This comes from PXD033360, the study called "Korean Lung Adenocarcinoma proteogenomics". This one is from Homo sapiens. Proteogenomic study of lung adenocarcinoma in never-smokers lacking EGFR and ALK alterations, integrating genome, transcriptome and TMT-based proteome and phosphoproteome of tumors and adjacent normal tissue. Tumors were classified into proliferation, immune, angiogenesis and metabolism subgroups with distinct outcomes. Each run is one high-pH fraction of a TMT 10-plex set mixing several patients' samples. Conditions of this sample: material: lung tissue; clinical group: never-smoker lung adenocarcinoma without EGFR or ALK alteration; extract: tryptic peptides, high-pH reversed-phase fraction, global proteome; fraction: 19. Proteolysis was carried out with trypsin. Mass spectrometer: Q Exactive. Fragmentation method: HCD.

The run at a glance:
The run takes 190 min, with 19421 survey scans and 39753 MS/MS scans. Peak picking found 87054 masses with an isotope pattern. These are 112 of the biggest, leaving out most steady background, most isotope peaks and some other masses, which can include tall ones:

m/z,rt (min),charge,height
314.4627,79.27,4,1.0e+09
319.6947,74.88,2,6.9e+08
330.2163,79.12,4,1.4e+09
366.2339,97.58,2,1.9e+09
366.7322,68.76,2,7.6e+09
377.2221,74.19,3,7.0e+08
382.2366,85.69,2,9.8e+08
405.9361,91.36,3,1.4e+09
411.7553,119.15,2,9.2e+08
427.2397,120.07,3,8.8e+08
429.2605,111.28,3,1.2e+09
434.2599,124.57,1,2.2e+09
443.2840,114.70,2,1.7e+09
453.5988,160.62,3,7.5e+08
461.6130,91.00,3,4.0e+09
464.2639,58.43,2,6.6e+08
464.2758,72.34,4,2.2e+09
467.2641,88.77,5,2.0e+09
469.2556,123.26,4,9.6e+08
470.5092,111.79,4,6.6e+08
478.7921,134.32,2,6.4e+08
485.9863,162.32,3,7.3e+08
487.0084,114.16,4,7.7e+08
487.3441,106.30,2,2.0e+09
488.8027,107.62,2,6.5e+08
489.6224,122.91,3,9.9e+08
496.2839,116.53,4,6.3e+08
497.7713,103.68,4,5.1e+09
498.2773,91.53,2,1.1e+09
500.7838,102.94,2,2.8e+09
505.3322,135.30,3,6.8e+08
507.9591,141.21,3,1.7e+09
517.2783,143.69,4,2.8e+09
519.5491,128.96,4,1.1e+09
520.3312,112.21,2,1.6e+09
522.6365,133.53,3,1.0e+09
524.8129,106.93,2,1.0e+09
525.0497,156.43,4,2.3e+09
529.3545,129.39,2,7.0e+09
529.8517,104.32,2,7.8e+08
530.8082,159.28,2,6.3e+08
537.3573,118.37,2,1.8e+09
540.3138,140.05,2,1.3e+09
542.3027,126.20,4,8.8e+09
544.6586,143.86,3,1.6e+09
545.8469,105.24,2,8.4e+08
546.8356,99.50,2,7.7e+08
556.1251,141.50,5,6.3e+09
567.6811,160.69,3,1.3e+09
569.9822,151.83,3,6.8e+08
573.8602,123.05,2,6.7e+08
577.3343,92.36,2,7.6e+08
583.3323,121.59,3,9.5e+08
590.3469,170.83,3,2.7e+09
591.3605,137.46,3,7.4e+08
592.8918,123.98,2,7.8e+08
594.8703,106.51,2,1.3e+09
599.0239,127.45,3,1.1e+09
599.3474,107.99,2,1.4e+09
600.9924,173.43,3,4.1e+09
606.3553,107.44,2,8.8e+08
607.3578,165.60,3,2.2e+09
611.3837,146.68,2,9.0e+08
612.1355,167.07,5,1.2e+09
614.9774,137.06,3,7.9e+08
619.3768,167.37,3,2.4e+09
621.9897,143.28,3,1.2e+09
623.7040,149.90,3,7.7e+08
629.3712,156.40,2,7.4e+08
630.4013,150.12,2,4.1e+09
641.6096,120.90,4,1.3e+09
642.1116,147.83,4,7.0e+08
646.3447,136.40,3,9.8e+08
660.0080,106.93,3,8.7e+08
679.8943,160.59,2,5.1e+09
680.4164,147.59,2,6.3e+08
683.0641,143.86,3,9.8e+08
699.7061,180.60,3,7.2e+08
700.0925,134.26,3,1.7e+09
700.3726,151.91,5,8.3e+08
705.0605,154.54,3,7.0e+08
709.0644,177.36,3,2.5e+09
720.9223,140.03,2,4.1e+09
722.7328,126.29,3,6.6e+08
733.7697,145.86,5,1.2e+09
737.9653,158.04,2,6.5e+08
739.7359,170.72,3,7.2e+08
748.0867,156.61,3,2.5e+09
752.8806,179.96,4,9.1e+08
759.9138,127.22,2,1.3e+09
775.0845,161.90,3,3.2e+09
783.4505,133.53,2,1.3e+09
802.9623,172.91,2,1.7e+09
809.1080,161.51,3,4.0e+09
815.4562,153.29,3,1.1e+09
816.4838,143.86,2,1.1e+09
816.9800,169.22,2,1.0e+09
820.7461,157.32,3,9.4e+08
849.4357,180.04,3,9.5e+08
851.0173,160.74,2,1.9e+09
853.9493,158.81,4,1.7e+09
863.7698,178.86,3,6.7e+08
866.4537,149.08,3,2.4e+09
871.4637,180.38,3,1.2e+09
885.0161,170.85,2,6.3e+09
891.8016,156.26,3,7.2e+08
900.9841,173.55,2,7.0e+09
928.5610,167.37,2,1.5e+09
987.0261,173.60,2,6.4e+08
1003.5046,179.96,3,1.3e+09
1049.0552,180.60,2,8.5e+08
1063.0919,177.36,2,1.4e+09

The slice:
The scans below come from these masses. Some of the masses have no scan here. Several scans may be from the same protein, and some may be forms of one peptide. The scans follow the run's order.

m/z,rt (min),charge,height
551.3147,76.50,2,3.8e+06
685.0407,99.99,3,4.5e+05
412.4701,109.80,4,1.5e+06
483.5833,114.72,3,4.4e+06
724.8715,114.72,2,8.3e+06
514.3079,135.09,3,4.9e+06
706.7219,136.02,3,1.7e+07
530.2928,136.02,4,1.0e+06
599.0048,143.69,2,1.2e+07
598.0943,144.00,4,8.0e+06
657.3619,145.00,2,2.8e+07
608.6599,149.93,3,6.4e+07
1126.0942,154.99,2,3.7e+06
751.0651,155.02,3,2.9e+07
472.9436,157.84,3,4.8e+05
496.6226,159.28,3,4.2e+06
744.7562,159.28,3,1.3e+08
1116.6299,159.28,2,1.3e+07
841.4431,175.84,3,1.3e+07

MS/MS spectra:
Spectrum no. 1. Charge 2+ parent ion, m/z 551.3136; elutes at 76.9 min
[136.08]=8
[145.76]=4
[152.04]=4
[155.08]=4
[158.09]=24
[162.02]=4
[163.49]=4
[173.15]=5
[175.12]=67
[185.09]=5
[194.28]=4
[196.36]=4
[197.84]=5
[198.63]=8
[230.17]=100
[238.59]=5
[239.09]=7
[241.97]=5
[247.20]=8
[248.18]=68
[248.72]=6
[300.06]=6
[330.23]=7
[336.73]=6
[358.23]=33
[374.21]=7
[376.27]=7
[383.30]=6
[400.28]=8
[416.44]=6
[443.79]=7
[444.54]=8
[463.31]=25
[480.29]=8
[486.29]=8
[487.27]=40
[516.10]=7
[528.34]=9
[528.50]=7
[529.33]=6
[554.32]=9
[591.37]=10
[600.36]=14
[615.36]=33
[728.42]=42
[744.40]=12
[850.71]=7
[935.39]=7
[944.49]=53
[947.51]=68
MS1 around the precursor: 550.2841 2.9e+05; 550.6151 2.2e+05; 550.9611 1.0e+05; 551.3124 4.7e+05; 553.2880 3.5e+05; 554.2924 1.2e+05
Top hit: [+229.1629]-QELQQAR (probable)
Source protein: Lysine-specific demethylase 5A (KDM5A, P29375) (or a close relative)
Identified fragments: 158.09 (y_1-NH3) | 175.12 (y_1) | 230.17 (tag ion) | 330.23 (a_1) | 358.23 (b_1) | 374.21 (y_3) | 487.27 (b_2) | 600.36 (b_3) | 615.36 (y_5) | 728.42 (b_4) | 744.40 (y_6)

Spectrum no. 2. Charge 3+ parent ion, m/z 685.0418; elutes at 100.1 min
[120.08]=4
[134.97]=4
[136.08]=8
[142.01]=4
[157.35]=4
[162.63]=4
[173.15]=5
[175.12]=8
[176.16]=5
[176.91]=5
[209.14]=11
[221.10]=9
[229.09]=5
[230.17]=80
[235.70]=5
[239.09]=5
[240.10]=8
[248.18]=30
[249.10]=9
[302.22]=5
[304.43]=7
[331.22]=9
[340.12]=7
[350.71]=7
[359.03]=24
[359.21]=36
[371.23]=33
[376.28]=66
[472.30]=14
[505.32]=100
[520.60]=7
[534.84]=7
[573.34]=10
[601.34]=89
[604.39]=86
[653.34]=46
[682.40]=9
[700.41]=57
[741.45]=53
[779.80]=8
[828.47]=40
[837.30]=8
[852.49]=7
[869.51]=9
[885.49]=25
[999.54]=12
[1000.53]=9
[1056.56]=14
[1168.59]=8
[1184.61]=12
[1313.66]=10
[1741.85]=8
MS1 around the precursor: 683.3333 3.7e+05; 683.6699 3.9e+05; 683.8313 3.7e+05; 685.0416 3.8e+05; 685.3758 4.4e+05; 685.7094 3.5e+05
Top hit: [+229.1629]-ELEVQGNGQQHVEK[+229.1629] (confident)
Source protein: Plexin-A2 (PLXNA2, O75051)
Identified fragments: 229.09 (internal GNG) | 230.17 (tag ion) | 331.22 (a_1) | 359.21 (b_1) | 371.23 (y_4^2) | 376.28 (y_1) | 472.30 (b_2) | 505.32 (y_2) | 573.34 (a_3) | 601.34 (b_3) | 604.39 (y_3) | 682.40 (b_4-H2O) | 700.41 (b_4) | 741.45 (y_4) | 828.47 (b_5) | 869.51 (y_5) | 885.49 (b_6) | 999.54 (b_7) | 1056.56 (b_8) | 1184.61 (b_9)

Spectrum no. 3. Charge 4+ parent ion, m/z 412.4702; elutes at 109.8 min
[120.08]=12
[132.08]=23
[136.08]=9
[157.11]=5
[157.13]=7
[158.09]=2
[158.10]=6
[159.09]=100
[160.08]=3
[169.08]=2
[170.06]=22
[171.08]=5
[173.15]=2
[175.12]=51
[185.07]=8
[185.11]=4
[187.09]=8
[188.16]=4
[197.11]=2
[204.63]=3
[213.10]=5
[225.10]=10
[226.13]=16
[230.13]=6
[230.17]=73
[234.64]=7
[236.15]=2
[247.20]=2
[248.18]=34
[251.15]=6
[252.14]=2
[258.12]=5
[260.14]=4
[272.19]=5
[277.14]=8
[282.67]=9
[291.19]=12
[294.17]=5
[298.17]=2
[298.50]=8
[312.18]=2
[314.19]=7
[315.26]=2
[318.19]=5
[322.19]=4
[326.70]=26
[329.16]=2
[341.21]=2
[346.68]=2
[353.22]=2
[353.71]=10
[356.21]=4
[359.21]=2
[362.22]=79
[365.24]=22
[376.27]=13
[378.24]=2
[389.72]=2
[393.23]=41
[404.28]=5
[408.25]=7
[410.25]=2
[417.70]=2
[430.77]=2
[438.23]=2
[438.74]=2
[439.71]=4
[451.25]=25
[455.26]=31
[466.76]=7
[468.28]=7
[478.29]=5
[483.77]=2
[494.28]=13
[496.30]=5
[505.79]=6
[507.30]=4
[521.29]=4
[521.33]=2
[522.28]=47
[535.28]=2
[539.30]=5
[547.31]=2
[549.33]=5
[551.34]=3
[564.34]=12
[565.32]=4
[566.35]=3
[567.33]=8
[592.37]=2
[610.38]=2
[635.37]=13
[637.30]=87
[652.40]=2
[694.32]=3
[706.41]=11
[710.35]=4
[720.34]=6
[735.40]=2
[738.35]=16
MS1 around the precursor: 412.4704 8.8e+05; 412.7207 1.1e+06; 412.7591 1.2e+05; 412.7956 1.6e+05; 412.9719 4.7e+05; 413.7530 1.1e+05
Top hit: [+229.1629]-YEDTWAALHRR (confident)
Source protein: Dysbindin (DTNBP1, Q96EV8)
Identified fragments: 136.08 (imm(Y)) | 157.11 (y_1-H2O) | 158.09 (y_1-NH3) | 159.09 (imm(W)) | 175.12 (y_1) | 226.13 (y_3-NH3^2) | 230.13 (internal WA-CO) | 230.17 (tag ion) | 234.64 (y_3^2) | 251.15 (internal LH) | 258.12 (internal WA) | 282.67 (y_4-NH3^2) | 291.19 (y_4^2) | 294.17 (internal HR) | 314.19 (y_2-NH3) | 318.19 (y_5-NH3^2) | 322.19 (internal ALH) | 326.70 (y_5^2) | 329.16 (internal WAA) | 353.71 (y_6-NH3^2) | 362.22 (y_6^2) | 365.24 (a_1) | 393.23 (b_1) | 451.25 (y_3-NH3) | 455.26 (y_7^2) | 468.28 (y_3) | 478.29 (internal ALHR) | 494.28 (a_2) | 505.79 (y_8^2) | 522.28 (b_2) | 564.34 (y_4-NH3) | 635.37 (y_5-NH3) | 637.30 (b_3) | 652.40 (y_5) | 706.41 (y_6-NH3) | 710.35 (a_4) | 720.34 (b_4-H2O) | 738.35 (b_4)

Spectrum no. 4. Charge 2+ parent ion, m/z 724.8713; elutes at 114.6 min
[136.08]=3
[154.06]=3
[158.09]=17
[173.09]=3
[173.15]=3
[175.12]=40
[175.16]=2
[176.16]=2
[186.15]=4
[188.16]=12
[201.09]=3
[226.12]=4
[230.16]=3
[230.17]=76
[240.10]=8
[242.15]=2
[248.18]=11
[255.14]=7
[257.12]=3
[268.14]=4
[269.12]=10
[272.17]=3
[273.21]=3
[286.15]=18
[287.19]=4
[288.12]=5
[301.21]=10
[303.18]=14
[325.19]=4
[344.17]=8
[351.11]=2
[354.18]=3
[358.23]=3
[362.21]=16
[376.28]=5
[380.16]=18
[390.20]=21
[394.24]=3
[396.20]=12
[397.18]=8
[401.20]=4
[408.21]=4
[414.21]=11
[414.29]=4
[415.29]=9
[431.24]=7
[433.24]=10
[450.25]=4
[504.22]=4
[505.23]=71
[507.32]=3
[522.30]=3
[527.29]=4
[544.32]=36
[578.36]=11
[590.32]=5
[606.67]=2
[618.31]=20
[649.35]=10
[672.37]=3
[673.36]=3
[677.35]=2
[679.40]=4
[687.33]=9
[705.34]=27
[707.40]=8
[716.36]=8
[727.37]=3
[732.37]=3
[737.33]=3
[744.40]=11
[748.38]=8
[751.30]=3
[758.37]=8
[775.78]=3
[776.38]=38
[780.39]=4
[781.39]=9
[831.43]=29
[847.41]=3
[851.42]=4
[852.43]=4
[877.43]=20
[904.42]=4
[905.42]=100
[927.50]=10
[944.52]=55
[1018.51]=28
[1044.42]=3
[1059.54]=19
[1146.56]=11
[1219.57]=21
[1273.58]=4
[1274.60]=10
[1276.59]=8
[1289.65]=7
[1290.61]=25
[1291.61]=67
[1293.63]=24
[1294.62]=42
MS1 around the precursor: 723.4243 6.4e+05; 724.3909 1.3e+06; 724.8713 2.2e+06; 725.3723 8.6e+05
Top hit: [+229.1629]-C[+57.0215]DISAEIQQR (confident)
Source protein: Protein PML (PML, P29590)
Identified fragments: 158.09 (y_1-NH3) | 173.09 (internal AE-CO) | 175.12 (y_1) | 201.09 (internal AE) | 230.17 (tag ion) | 242.15 (internal IQ) | 257.12 (internal QQ) | 286.15 (y_2-NH3) | 288.12 (internal SAE) | 303.18 (y_2) | 362.21 (a_1) | 390.20 (b_1) | 401.20 (internal ISAE) | 414.21 (y_3-NH3) | 431.24 (y_3) | 505.23 (b_2) | 527.29 (y_4-NH3) | 544.32 (y_4) | 590.32 (a_3) | 618.31 (b_3) | 673.36 (y_5) | 677.35 (a_4) | 687.33 (b_4-H2O) | 705.34 (b_4) | 716.36 (p-NH3^2) | 727.37 (y_6-NH3) | 744.40 (y_6) | 748.38 (a_5) | 758.37 (b_5-H2O) | 776.38 (b_5) | 831.43 (y_7) | 877.43 (a_6) | 905.42 (b_6) | 927.50 (y_8-NH3) | 944.52 (y_8) | 1018.51 (b_7) | 1059.54 (y_9) | 1146.56 (b_8)

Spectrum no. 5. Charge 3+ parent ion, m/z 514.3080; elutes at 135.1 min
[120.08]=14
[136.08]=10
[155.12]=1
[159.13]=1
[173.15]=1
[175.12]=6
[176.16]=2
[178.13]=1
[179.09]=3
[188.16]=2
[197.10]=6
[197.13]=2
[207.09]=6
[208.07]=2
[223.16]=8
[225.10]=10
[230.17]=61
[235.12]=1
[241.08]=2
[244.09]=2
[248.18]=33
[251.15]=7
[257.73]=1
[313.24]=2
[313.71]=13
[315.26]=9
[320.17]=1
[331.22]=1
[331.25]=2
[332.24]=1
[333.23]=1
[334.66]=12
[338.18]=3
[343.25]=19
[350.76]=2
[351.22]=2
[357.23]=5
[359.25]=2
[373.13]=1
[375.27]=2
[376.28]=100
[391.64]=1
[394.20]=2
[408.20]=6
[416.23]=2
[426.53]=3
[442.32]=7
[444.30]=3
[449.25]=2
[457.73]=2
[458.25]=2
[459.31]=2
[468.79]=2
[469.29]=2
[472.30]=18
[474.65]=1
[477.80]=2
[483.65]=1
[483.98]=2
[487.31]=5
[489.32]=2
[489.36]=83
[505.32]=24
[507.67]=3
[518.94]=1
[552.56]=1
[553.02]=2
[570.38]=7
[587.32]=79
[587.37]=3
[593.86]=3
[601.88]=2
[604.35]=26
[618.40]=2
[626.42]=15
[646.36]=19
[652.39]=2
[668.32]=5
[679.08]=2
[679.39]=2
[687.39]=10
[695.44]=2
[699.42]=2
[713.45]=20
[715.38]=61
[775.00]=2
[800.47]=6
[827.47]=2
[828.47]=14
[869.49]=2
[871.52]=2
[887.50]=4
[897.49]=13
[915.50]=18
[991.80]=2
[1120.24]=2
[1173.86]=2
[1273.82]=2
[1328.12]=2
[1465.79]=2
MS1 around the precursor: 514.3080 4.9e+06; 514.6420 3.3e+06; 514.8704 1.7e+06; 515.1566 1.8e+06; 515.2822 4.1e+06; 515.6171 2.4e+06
Top hit: [+229.1629]-LEDQLSHLK[+229.1629] (confident)
Source protein: Alpha-actinin-4 (ACTN4, O43707)
Identified fragments: 197.10 (internal SH-CO) | 207.09 (internal SH-H2O) | 223.16 (internal HL-CO) | 225.10 (internal SH) | 230.17 (tag ion) | 244.09 (internal DQ) | 251.15 (internal HL) | 313.71 (y_3^2) | 315.26 (a_1) | 338.18 (internal LSH) | 343.25 (b_1) | 357.23 (y_4^2) | 359.25 (y_1-NH3) | 373.13 (internal EDQ) | 376.28 (y_1) | 444.30 (a_2) | 469.29 (y_6-NH3^2) | 472.30 (b_2) | 477.80 (y_6^2) | 489.36 (y_2) | 587.32 (b_3) | 626.42 (y_3) | 687.39 (a_4) | 695.44 (y_4-H2O) | 713.45 (y_4) | 715.38 (b_4) | 800.47 (a_5) | 828.47 (b_5) | 887.50 (a_6) | 897.49 (b_6-H2O) | 915.50 (b_6)

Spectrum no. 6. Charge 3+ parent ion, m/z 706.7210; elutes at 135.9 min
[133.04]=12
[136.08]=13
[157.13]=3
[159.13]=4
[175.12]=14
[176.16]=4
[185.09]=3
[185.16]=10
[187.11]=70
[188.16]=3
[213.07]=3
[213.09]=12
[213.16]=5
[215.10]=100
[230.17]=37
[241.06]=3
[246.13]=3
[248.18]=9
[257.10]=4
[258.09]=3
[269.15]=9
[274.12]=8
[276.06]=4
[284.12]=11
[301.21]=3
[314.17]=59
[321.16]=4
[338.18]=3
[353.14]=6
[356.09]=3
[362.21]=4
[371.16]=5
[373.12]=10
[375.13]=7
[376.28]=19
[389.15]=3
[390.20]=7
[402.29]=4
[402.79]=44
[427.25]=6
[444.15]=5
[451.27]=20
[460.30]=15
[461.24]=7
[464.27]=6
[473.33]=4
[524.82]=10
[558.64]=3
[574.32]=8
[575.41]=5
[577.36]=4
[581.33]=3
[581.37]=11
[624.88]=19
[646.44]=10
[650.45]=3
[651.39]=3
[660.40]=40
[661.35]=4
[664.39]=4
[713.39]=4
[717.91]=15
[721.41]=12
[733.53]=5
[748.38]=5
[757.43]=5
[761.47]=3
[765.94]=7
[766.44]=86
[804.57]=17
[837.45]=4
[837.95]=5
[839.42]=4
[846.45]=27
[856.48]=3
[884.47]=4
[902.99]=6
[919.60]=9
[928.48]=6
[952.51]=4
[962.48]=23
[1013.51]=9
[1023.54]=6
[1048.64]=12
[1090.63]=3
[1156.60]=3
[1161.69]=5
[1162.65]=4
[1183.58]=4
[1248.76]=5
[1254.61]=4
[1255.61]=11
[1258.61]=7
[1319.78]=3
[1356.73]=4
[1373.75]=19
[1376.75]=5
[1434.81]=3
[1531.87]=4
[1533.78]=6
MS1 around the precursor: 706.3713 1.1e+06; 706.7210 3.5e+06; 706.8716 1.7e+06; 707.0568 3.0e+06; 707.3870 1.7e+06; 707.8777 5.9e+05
Top hit: DVVIC[+57.0215]PDASLEDAK[+229.1629]K[+229.1629] (confident)
Source protein: Parkinson disease protein 7 (PARK7, Q99497)
Identified fragments: 133.04 (imm(C(cam))) | 185.09 (internal PD-CO) | 185.16 (internal VI-CO) | 187.11 (a_2) | 213.09 (internal PD) | 213.16 (internal VI) | 215.10 (b_2) | 230.17 (tag ion) | 246.13 (internal IC[+57.0215]-CO) | 258.09 (internal C[+57.0215]P) | 274.12 (internal IC[+57.0215]) | 284.12 (internal PDA) | 314.17 (b_3) | 371.16 (internal PDAS) | 373.12 (internal C[+57.0215]PD) | 376.28 (y_1) | 402.79 (y_3^2) | 427.25 (b_4) | 444.15 (internal C[+57.0215]PDA) | 460.30 (y_4^2) | 524.82 (y_5^2) | 624.88 (y_7^2) | 651.39 (y_8-H2O^2) | 660.40 (y_8^2) | 717.91 (y_9^2) | 733.53 (y_2) | 757.43 (y_10-H2O^2) | 766.44 (y_10^2) | 804.57 (y_3) | 837.45 (y_11-H2O^2) | 837.95 (y_11-NH3^2) | 846.45 (y_11^2) | 902.99 (y_12^2) | 919.60 (y_4) | 1048.64 (y_5) | 1248.76 (y_7) | 1319.78 (y_8) | 1434.81 (y_9) | 1531.87 (y_10)

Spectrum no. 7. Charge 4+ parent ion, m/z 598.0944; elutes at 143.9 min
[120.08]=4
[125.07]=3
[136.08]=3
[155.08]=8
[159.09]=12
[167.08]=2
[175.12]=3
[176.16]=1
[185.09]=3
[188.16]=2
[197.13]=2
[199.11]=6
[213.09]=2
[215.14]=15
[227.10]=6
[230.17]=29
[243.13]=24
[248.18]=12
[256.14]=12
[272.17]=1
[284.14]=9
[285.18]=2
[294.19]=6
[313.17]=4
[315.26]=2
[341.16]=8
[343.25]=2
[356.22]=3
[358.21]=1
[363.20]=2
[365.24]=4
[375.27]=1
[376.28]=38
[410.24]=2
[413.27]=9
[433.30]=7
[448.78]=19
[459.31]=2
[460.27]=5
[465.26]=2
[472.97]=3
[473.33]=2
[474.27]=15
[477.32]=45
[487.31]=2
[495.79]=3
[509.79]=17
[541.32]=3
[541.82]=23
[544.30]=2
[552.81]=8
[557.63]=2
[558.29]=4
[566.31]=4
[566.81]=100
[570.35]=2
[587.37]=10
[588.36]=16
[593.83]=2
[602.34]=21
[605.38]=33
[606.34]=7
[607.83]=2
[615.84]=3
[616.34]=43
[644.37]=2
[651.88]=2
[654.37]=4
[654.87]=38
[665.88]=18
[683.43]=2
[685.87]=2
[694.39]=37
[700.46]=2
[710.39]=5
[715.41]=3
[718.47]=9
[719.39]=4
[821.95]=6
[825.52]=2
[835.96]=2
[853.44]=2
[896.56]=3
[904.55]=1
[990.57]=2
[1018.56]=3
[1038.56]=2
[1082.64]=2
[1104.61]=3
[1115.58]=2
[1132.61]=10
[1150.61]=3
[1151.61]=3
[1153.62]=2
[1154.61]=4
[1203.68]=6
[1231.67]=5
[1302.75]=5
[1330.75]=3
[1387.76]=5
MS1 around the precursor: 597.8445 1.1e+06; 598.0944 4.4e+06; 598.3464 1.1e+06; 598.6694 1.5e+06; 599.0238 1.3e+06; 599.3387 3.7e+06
Top hit: [+229.1629]-RQFASQANVVGPWIQTK[+229.1629] as its M+1 isotope (confident)
Source protein: Alpha-actinin-4 (ACTN4, O43707)
Identified fragments: 120.08 (imm(F)) | 155.08 (internal GP) | 159.09 (imm(W)) | 230.17 (tag ion) | 256.14 (internal PW-CO) | 284.14 (internal PW) | 294.19 (y_3-H2O^2) | 341.16 (internal GPW) | 358.21 (b_4-NH3^2) | 376.28 (y_1) | 410.24 (b_5^2) | 459.31 (y_2-H2O) | 465.26 (b_6-H2O^2) | 474.27 (b_6^2) | 477.32 (y_2) | 509.79 (b_7^2) | 558.29 (b_8-NH3^2) | 566.81 (b_8^2) | 570.35 (y_8-H2O^2) | 587.37 (y_3-H2O) | 588.36 (y_3-NH3) | 605.38 (y_3) | 607.83 (b_9-NH3^2) | 616.34 (b_9^2) | 644.37 (b_3-NH3) | 665.88 (b_10^2) | 685.87 (b_11-NH3^2) | 694.39 (b_11^2) | 700.46 (y_4-H2O) | 715.41 (b_4-NH3) | 718.47 (y_4) | 835.96 (b_13^2) | 904.55 (y_5) | 990.57 (a_7) | 1018.56 (b_7) | 1104.61 (a_8) | 1115.58 (b_8-NH3) | 1132.61 (b_8) | 1203.68 (a_9) | 1231.67 (b_9) | 1302.75 (a_10) | 1330.75 (b_10) | 1387.76 (b_11)

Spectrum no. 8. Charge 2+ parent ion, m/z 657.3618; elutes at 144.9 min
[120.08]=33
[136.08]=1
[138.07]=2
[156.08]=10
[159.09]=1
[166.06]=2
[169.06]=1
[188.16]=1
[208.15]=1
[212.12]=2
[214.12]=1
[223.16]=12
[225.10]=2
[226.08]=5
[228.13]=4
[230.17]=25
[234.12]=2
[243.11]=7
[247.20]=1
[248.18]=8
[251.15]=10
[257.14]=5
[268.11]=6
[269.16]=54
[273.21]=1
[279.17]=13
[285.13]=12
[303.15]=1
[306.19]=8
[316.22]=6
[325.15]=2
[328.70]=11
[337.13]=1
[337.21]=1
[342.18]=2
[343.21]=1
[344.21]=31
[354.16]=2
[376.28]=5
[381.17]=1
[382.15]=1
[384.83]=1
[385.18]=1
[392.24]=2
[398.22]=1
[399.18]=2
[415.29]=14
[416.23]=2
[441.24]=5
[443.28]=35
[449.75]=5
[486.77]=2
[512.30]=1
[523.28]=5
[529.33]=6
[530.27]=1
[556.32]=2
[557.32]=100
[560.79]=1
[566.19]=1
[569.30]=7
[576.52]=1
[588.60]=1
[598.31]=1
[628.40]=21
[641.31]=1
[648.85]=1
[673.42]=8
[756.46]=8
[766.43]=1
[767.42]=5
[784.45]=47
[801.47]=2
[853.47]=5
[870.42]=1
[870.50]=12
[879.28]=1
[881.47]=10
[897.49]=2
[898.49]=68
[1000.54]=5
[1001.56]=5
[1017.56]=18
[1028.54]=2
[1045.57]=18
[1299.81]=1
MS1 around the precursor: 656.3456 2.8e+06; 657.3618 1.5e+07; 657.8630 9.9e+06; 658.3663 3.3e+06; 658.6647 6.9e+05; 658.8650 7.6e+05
Top hit: [+229.1629]-NVNVQNFHI (confident)
Source protein: Alpha-actinin-4 (ACTN4, O43707)
Identified fragments: 120.08 (imm(F)) | 214.12 (internal VN) | 228.13 (internal VQ) | 230.17 (tag ion) | 243.11 (internal QN) | 251.15 (y_2-H2O) | 257.14 (internal FH-CO) | 269.16 (y_2) | 285.13 (internal FH) | 316.22 (a_1) | 342.18 (internal NVQ) | 344.21 (b_1) | 398.22 (y_3-H2O) | 399.18 (internal NFH) | 415.29 (a_2) | 416.23 (y_3) | 443.28 (b_2) | 529.33 (a_3) | 530.27 (y_4) | 557.32 (b_3) | 641.31 (y_5-NH3) | 648.85 (p-NH3^2) | 756.46 (a_5) | 767.42 (b_5-NH3) | 784.45 (b_5) | 870.50 (a_6) | 881.47 (b_6-NH3) | 898.49 (b_6) | 1017.56 (a_7) | 1028.54 (b_7-NH3) | 1045.57 (b_7)

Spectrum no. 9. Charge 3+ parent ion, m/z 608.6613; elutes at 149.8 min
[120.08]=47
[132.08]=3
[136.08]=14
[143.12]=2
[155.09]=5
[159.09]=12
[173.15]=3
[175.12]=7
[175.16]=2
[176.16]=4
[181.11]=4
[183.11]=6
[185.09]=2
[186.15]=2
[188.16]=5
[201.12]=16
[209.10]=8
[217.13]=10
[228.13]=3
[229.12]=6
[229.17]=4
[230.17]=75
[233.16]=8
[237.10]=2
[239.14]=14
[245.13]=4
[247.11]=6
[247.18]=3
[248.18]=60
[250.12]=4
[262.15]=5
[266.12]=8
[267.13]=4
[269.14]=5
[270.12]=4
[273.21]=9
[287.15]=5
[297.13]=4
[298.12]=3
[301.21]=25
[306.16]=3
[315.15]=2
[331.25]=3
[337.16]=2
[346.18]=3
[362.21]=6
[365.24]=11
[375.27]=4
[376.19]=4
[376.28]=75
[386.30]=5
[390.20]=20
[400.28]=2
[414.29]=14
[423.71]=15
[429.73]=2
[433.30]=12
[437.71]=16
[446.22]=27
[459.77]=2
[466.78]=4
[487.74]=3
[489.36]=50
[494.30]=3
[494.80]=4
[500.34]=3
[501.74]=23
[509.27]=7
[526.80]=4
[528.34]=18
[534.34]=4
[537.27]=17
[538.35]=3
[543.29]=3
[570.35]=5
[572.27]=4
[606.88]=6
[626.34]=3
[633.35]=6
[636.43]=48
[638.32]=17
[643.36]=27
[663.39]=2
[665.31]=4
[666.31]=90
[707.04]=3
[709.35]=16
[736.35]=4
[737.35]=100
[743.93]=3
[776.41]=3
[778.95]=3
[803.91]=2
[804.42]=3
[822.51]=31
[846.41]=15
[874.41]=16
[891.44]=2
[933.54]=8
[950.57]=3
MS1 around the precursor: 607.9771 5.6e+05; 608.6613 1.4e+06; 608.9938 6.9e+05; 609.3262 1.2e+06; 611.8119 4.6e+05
Top hit: [+229.1629]-C[+57.0215]FEAHQWFLK[+229.1629] (confident)
Source protein: Protein PML (PML, P29590)
Identified fragments: 120.08 (imm(F)) | 159.09 (imm(W)) | 181.11 (internal AH-CO) | 209.10 (internal AH) | 230.17 (tag ion) | 266.12 (internal HQ) | 287.15 (internal QW-CO) | 315.15 (internal QW) | 337.16 (internal AHQ) | 362.21 (a_1) | 376.28 (y_1) | 390.20 (b_1) | 437.71 (b_5^2) | 489.36 (y_2) | 501.74 (b_6^2) | 509.27 (a_2) | 537.27 (b_2) | 636.43 (y_3) | 638.32 (a_3) | 666.31 (b_3) | 709.35 (a_4) | 737.35 (b_4) | 822.51 (y_4) | 846.41 (a_5) | 874.41 (b_5) | 933.54 (y_5-NH3) | 950.57 (y_5)

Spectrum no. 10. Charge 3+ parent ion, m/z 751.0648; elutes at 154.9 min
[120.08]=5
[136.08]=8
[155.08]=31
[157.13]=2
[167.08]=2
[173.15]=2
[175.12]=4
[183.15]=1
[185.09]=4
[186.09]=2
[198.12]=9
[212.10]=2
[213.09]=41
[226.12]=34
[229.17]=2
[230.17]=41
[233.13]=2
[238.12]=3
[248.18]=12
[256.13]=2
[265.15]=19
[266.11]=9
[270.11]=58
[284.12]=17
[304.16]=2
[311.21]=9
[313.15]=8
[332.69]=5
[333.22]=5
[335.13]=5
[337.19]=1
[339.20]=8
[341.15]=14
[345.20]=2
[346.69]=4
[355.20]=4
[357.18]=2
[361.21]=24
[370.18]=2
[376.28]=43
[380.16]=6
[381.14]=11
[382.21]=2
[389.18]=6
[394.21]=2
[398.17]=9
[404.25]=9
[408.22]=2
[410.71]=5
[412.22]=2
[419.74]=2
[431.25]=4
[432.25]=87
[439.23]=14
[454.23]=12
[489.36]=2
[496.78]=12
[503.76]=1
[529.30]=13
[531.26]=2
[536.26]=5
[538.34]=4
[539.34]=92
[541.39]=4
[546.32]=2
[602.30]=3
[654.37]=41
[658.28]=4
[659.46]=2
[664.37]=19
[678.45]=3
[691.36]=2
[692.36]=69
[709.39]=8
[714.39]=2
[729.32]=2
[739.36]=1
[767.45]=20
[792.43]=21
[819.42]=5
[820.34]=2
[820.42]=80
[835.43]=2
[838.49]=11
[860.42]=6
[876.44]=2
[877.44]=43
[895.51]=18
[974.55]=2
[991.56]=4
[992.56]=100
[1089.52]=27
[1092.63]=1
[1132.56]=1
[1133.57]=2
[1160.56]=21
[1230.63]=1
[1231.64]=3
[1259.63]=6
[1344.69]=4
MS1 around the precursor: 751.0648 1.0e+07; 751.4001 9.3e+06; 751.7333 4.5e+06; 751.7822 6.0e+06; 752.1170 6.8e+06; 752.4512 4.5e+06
Top hit: [+229.1629]-MAPYQGPDAVPGALDYK[+229.1629] (confident)
Source protein: Alpha-actinin-4 (ACTN4, O43707)
Identified fragments: 136.08 (imm(Y)) | 155.08 (internal GP) | 185.09 (internal PD-CO) | 186.09 (internal QG) | 213.09 (internal PD) | 226.12 (internal PGA) | 230.17 (tag ion) | 270.11 (internal GPD) | 284.12 (internal PDA) | 333.22 (a_1) | 339.20 (internal PGAL) | 341.15 (internal GPDA) | 357.18 (internal GALD) | 361.21 (b_1) | 376.28 (y_1) | 389.18 (internal PYQ) | 398.17 (internal QGPD) | 404.25 (a_2) | 432.25 (b_2) | 454.23 (internal PGALD) | 496.78 (y_7^2) | 529.30 (b_3) | 539.34 (y_2) | 546.32 (y_8^2) | 654.37 (y_3) | 658.28 (internal PYQGPD) | 664.37 (a_4) | 692.36 (b_4) | 767.45 (y_4) | 792.43 (a_5) | 820.42 (b_5) | 838.49 (y_5) | 860.42 (b_6-NH3) | 877.44 (b_6) | 895.51 (y_6) | 974.55 (y_7-H2O) | 992.56 (y_7) | 1089.52 (b_8) | 1132.56 (a_9) | 1133.57 (a_9 M+1) | 1160.56 (b_9) | 1231.64 (a_10) | 1259.63 (b_10)

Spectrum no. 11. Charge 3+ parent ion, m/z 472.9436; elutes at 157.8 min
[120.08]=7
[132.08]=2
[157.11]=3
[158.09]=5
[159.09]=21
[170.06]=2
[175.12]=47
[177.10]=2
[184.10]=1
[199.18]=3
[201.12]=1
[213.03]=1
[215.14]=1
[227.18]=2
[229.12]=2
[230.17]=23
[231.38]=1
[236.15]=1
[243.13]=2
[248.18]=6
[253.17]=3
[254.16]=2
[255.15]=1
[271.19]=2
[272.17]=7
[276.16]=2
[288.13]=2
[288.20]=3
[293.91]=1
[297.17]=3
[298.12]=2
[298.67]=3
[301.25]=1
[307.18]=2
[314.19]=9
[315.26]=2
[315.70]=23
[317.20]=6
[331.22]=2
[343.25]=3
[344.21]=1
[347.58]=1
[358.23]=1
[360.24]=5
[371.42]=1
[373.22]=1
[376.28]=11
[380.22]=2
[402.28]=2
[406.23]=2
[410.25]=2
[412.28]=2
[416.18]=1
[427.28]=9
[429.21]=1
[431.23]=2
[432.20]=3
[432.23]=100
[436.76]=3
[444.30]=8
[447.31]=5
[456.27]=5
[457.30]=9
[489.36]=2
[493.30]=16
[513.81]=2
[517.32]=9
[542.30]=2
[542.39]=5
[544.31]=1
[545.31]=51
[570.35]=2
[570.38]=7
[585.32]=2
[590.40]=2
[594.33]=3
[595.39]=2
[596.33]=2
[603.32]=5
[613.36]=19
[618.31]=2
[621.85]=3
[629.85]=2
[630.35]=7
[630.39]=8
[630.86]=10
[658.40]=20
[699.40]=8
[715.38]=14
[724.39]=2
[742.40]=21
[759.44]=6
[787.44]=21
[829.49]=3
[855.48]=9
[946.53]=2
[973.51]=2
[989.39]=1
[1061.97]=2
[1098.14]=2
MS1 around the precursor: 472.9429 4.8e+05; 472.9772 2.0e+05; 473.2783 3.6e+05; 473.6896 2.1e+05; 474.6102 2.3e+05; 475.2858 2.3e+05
Top hit: [+229.1629]-SDLLEWIRR (confident)
Source protein: Alpha-actinin-4 (ACTN4, O43707) (or a close relative)
Identified fragments: 157.11 (y_1-H2O) | 158.09 (y_1-NH3) | 159.09 (imm(W)) | 175.12 (y_1) | 199.18 (internal LL-CO) | 201.12 (internal DL-CO) | 215.14 (internal LE-CO) | 227.18 (internal LL) | 229.12 (internal DL) | 230.17 (tag ion) | 243.13 (internal LE) | 307.18 (y_4-NH3^2) | 314.19 (y_2-NH3) | 315.70 (y_4^2) | 317.20 (b_1) | 331.22 (y_2) | 380.22 (y_5^2) | 427.28 (y_3-NH3) | 429.21 (internal LEW) | 432.23 (b_2) | 436.76 (y_6^2) | 444.30 (y_3) | 456.27 (internal WIR) | 493.30 (y_7^2) | 517.32 (a_3) | 542.30 (y_8-NH3^2) | 545.31 (b_3) | 585.32 (internal EWIR) | 613.36 (y_4-NH3) | 621.85 (b_8^2) | 658.40 (b_4) | 742.40 (y_5-NH3) | 759.44 (a_5) | 787.44 (b_5) | 855.48 (y_6-NH3) | 973.51 (b_6)

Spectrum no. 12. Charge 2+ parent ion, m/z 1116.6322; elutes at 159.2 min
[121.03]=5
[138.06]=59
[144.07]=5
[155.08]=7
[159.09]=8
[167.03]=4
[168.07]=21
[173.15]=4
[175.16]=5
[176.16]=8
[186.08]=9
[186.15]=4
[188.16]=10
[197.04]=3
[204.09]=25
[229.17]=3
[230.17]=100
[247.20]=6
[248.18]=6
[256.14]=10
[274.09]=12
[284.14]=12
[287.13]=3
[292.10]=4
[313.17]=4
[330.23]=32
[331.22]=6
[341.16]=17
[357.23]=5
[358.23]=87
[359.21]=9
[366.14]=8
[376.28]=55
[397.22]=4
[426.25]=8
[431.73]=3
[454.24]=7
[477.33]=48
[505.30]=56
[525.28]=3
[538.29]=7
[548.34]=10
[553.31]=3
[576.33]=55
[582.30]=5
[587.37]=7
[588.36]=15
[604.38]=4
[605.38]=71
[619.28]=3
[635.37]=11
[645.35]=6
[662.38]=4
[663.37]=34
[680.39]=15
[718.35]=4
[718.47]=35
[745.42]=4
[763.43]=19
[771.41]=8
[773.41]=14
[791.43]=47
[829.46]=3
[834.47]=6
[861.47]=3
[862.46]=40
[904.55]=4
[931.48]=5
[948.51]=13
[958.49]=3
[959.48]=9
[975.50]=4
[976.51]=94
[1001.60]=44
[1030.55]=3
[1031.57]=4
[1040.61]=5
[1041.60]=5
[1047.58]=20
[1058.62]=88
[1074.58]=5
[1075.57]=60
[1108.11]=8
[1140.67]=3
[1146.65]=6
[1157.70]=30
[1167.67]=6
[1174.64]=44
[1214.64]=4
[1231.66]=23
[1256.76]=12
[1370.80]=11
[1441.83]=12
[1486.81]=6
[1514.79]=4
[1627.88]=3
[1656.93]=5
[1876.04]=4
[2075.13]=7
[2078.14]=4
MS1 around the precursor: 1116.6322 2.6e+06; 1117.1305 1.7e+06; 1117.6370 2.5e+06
Top hit: [+229.1629]-QFASQANVVGPWIQTK[+229.1629] (confident)
Source protein: Alpha-actinin-4 (ACTN4, O43707)
Identified fragments: 155.08 (internal GP) | 159.09 (imm(W)) | 230.17 (tag ion) | 256.14 (internal PW-CO) | 284.14 (internal PW) | 287.13 (internal ASQ) | 330.23 (a_1) | 341.16 (internal GPW) | 358.23 (b_1) | 376.28 (y_1) | 397.22 (internal PWI) | 454.24 (internal GPWI) | 477.33 (y_2) | 505.30 (b_2) | 525.28 (internal PWIQ) | 548.34 (a_3) | 576.33 (b_3) | 587.37 (y_3-H2O) | 588.36 (y_3-NH3) | 605.38 (y_3) | 635.37 (a_4) | 645.35 (b_4-H2O) | 663.37 (b_4) | 718.47 (y_4) | 763.43 (a_5) | 773.41 (b_5-H2O) | 791.43 (b_5) | 834.47 (a_6) | 862.46 (b_6) | 904.55 (y_5) | 948.51 (a_7) | 958.49 (b_7-H2O) | 959.48 (b_7-NH3) | 976.51 (b_7) | 1001.60 (y_6) | 1040.61 (y_7-H2O) | 1041.60 (y_7-NH3) | 1047.58 (a_8) | 1058.62 (y_7) | 1075.57 (b_8) | 1108.11 (p-NH3^2) | 1140.67 (y_8-NH3) | 1146.65 (a_9) | 1174.64 (b_9) | 1214.64 (b_10-NH3) | 1231.66 (b_10) | 1256.76 (y_9) | 1370.80 (y_10) | 1441.83 (y_11) | 1486.81 (a_12) | 1514.79 (b_12) | 1627.88 (b_13) | 1656.93 (y_13)

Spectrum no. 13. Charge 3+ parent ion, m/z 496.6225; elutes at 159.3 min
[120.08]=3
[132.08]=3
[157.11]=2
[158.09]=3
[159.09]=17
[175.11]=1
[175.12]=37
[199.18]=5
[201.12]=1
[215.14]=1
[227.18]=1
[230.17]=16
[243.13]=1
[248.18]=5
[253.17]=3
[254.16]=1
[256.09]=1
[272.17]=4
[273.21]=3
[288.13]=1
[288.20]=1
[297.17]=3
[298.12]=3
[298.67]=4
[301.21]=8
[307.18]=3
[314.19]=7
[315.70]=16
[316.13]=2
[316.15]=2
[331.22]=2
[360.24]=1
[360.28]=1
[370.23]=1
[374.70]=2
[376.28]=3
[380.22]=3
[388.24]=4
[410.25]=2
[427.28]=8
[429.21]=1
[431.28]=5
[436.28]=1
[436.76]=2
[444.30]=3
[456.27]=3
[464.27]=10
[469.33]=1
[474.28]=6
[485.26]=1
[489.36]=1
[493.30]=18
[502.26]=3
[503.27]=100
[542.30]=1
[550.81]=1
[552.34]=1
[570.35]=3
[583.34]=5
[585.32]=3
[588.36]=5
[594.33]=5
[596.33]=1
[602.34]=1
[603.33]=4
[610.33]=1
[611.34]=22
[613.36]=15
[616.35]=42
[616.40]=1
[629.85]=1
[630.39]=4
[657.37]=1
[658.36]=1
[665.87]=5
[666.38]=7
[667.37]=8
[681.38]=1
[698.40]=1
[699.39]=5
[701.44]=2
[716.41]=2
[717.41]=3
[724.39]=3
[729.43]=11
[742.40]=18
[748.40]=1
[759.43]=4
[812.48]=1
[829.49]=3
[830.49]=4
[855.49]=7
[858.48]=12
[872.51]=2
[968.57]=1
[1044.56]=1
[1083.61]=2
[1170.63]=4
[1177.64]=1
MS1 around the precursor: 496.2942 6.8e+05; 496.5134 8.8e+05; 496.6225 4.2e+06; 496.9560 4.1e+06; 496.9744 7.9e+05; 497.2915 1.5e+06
Compared with scan 11, this peptide measures about 71.04 Da heavier. Shared peaks include that scan's y_1, y_2, y_3, y_4^2, y_5^2, y_6^2 and y_7^2. Moved by the same mass: scan 11's b_1 to 388.24 (b_2 here), b_2 to 503.27 (b_3 here), b_3 to 616.35 (b_4 here), b_4 to 729.43 (b_5 here), b_5 to 858.48 (b_6 here).
Top hit: [+229.1629]-ASDLLEWIRR (confident)
Source protein: Alpha-actinin-4 (ACTN4, O43707) (or a close relative)
Identified fragments: 157.11 (y_1-H2O) | 158.09 (y_1-NH3) | 159.09 (imm(W)) | 175.12 (y_1) | 199.18 (internal LL-CO) | 215.14 (internal LE-CO) | 227.18 (internal LL) | 230.17 (tag ion) | 243.13 (internal LE) | 273.21 (a_1) | 288.13 (internal EW-CO) | 298.12 (internal EW-H2O) | 301.21 (b_1) | 307.18 (y_4-NH3^2) | 314.19 (y_2-NH3) | 315.70 (y_4^2) | 316.13 (internal EW) | 316.15 (internal SDL) | 331.22 (y_2) | 360.24 (a_2) | 370.23 (b_2-H2O) | 380.22 (y_5^2) | 388.24 (b_2) | 427.28 (y_3-NH3) | 429.21 (internal LEW) | 436.76 (y_6^2) | 444.30 (y_3) | 456.27 (internal WIR) | 485.26 (b_3-H2O) | 493.30 (y_7^2) | 503.27 (b_3) | 542.30 (y_8-NH3^2) | 550.81 (y_8^2) | 585.32 (internal EWIR) | 588.36 (a_4) | 594.33 (y_9^2) | 613.36 (y_4-NH3) | 616.35 (b_4) | 630.39 (y_4) | 657.37 (b_9^2) | 701.44 (a_5) | 729.43 (b_5) | 742.40 (y_5-NH3) | 759.43 (y_5) | 830.49 (a_6) | 855.49 (y_6-NH3) | 858.48 (b_6) | 872.51 (y_6) | 968.57 (y_7-NH3) | 1044.56 (b_7) | 1170.63 (y_9-NH3)

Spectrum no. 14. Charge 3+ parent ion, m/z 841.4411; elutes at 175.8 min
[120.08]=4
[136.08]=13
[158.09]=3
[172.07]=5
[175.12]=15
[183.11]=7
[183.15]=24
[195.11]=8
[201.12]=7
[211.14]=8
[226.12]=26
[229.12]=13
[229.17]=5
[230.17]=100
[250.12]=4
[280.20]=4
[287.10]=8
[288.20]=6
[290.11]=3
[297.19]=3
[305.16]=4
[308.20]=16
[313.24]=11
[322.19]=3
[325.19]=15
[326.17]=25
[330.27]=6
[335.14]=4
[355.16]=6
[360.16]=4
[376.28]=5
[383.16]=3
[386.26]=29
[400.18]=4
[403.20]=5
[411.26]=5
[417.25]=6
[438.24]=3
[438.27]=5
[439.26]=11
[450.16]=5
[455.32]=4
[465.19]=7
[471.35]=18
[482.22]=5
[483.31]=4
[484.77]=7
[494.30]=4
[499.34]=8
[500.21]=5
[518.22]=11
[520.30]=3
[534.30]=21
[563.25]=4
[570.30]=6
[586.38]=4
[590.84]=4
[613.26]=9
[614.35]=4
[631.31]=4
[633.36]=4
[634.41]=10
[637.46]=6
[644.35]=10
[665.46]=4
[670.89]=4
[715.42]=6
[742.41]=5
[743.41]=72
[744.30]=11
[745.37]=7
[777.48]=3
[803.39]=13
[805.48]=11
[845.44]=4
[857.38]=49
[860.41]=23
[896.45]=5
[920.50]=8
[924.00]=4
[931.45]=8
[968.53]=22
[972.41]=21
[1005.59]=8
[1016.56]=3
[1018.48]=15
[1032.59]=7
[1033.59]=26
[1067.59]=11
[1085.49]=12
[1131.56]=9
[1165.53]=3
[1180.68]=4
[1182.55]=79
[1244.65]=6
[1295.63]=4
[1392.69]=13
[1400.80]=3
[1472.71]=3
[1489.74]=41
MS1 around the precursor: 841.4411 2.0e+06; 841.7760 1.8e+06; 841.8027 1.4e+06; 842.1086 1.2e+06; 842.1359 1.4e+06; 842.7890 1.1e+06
Top hit: LDGNYLK[+229.1629]PPIPLDLMMC[+57.0215]FR (confident)
Source protein: Prolargin (PRELP, P51888)
Identified fragments: 120.08 (imm(F)) | 136.08 (imm(Y)) | 158.09 (y_1-NH3) | 175.12 (y_1) | 201.12 (a_2) | 229.12 (b_2) | 230.17 (tag ion) | 287.10 (internal DGN) | 305.16 (y_2-NH3) | 308.20 (internal PPI) | 322.19 (y_2) | 326.17 (internal PLD) | 335.14 (internal GNY) | 360.16 (internal DLM) | 383.16 (b_4-NH3) | 400.18 (b_4) | 439.26 (internal IPLD) | 450.16 (internal DGNY) | 465.19 (y_3-NH3) | 482.22 (y_3) | 563.25 (b_5) | 570.30 (internal PLDLM) | 613.26 (y_4) | 614.35 (b_9^2) | 633.36 (internal PPIPLD) | 634.41 (internal YLK[+229.1629]) | 665.46 (internal LK[+229.1629]PP) | 670.89 (b_10^2) | 744.30 (y_5) | 745.37 (y_12^2) | 857.38 (y_6) | 924.00 (y_13^2) | 972.41 (y_7) | 1005.59 (a_7) | 1016.56 (b_7-NH3) | 1033.59 (b_7) | 1085.49 (y_8) | 1165.53 (y_9-NH3) | 1182.55 (y_9) | 1295.63 (y_10) | 1392.69 (y_11) | 1472.71 (y_12-NH3) | 1489.74 (y_12)

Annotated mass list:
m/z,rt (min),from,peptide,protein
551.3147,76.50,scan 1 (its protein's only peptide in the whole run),[+229.1629]-QELQQAR,KDM5A (or a close relative) (rests on one peptide)
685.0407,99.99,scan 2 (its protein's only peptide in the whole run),[+229.1629]-ELEVQGNGQQHVEK[+229.1629],PLXNA2 (rests on one peptide)
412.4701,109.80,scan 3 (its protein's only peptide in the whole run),[+229.1629]-YEDTWAALHRR,DTNBP1 (rests on one peptide)
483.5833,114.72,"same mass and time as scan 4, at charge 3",[+229.1629]-C[+57.0215]DISAEIQQR,PML
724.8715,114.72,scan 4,[+229.1629]-C[+57.0215]DISAEIQQR,PML
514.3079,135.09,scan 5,[+229.1629]-LEDQLSHLK[+229.1629],ACTN4
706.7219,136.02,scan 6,DVVIC[+57.0215]PDASLEDAK[+229.1629]K[+229.1629],PARK7
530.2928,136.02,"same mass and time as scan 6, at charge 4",DVVIC[+57.0215]PDASLEDAK[+229.1629]K[+229.1629],PARK7
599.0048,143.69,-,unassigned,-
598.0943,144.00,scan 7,[+229.1629]-RQFASQANVVGPWIQTK[+229.1629] as its M+1 isotope,ACTN4
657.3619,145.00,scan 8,[+229.1629]-NVNVQNFHI,ACTN4
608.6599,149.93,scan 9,[+229.1629]-C[+57.0215]FEAHQWFLK[+229.1629],PML
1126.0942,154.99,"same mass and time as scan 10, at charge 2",[+229.1629]-MAPYQGPDAVPGALDYK[+229.1629],ACTN4
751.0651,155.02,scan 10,[+229.1629]-MAPYQGPDAVPGALDYK[+229.1629],ACTN4
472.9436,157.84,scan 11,[+229.1629]-SDLLEWIRR,ACTN4 (or a close relative)
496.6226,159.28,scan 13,[+229.1629]-ASDLLEWIRR,ACTN4 (or a close relative)
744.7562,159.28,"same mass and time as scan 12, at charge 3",[+229.1629]-QFASQANVVGPWIQTK[+229.1629],ACTN4
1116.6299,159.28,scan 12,[+229.1629]-QFASQANVVGPWIQTK[+229.1629],ACTN4
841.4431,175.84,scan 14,LDGNYLK[+229.1629]PPIPLDLMMC[+57.0215]FR,PRELP

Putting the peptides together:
- Scans 4 and 9: 2 peptides of Protein PML (PML, P29590). These scans cover residues 151-160 and 227-236 of its 882 residues.
- Scans 5, 7, 8, 10, 11, 12 and 13: 7 peptides of Alpha-actinin-4 (ACTN4, O43707). These scans cover residues 182-190, 302-311, 652-668, 683-691 and 883-899 of its 911 residues. 2 of the peptides could also come from a close relative.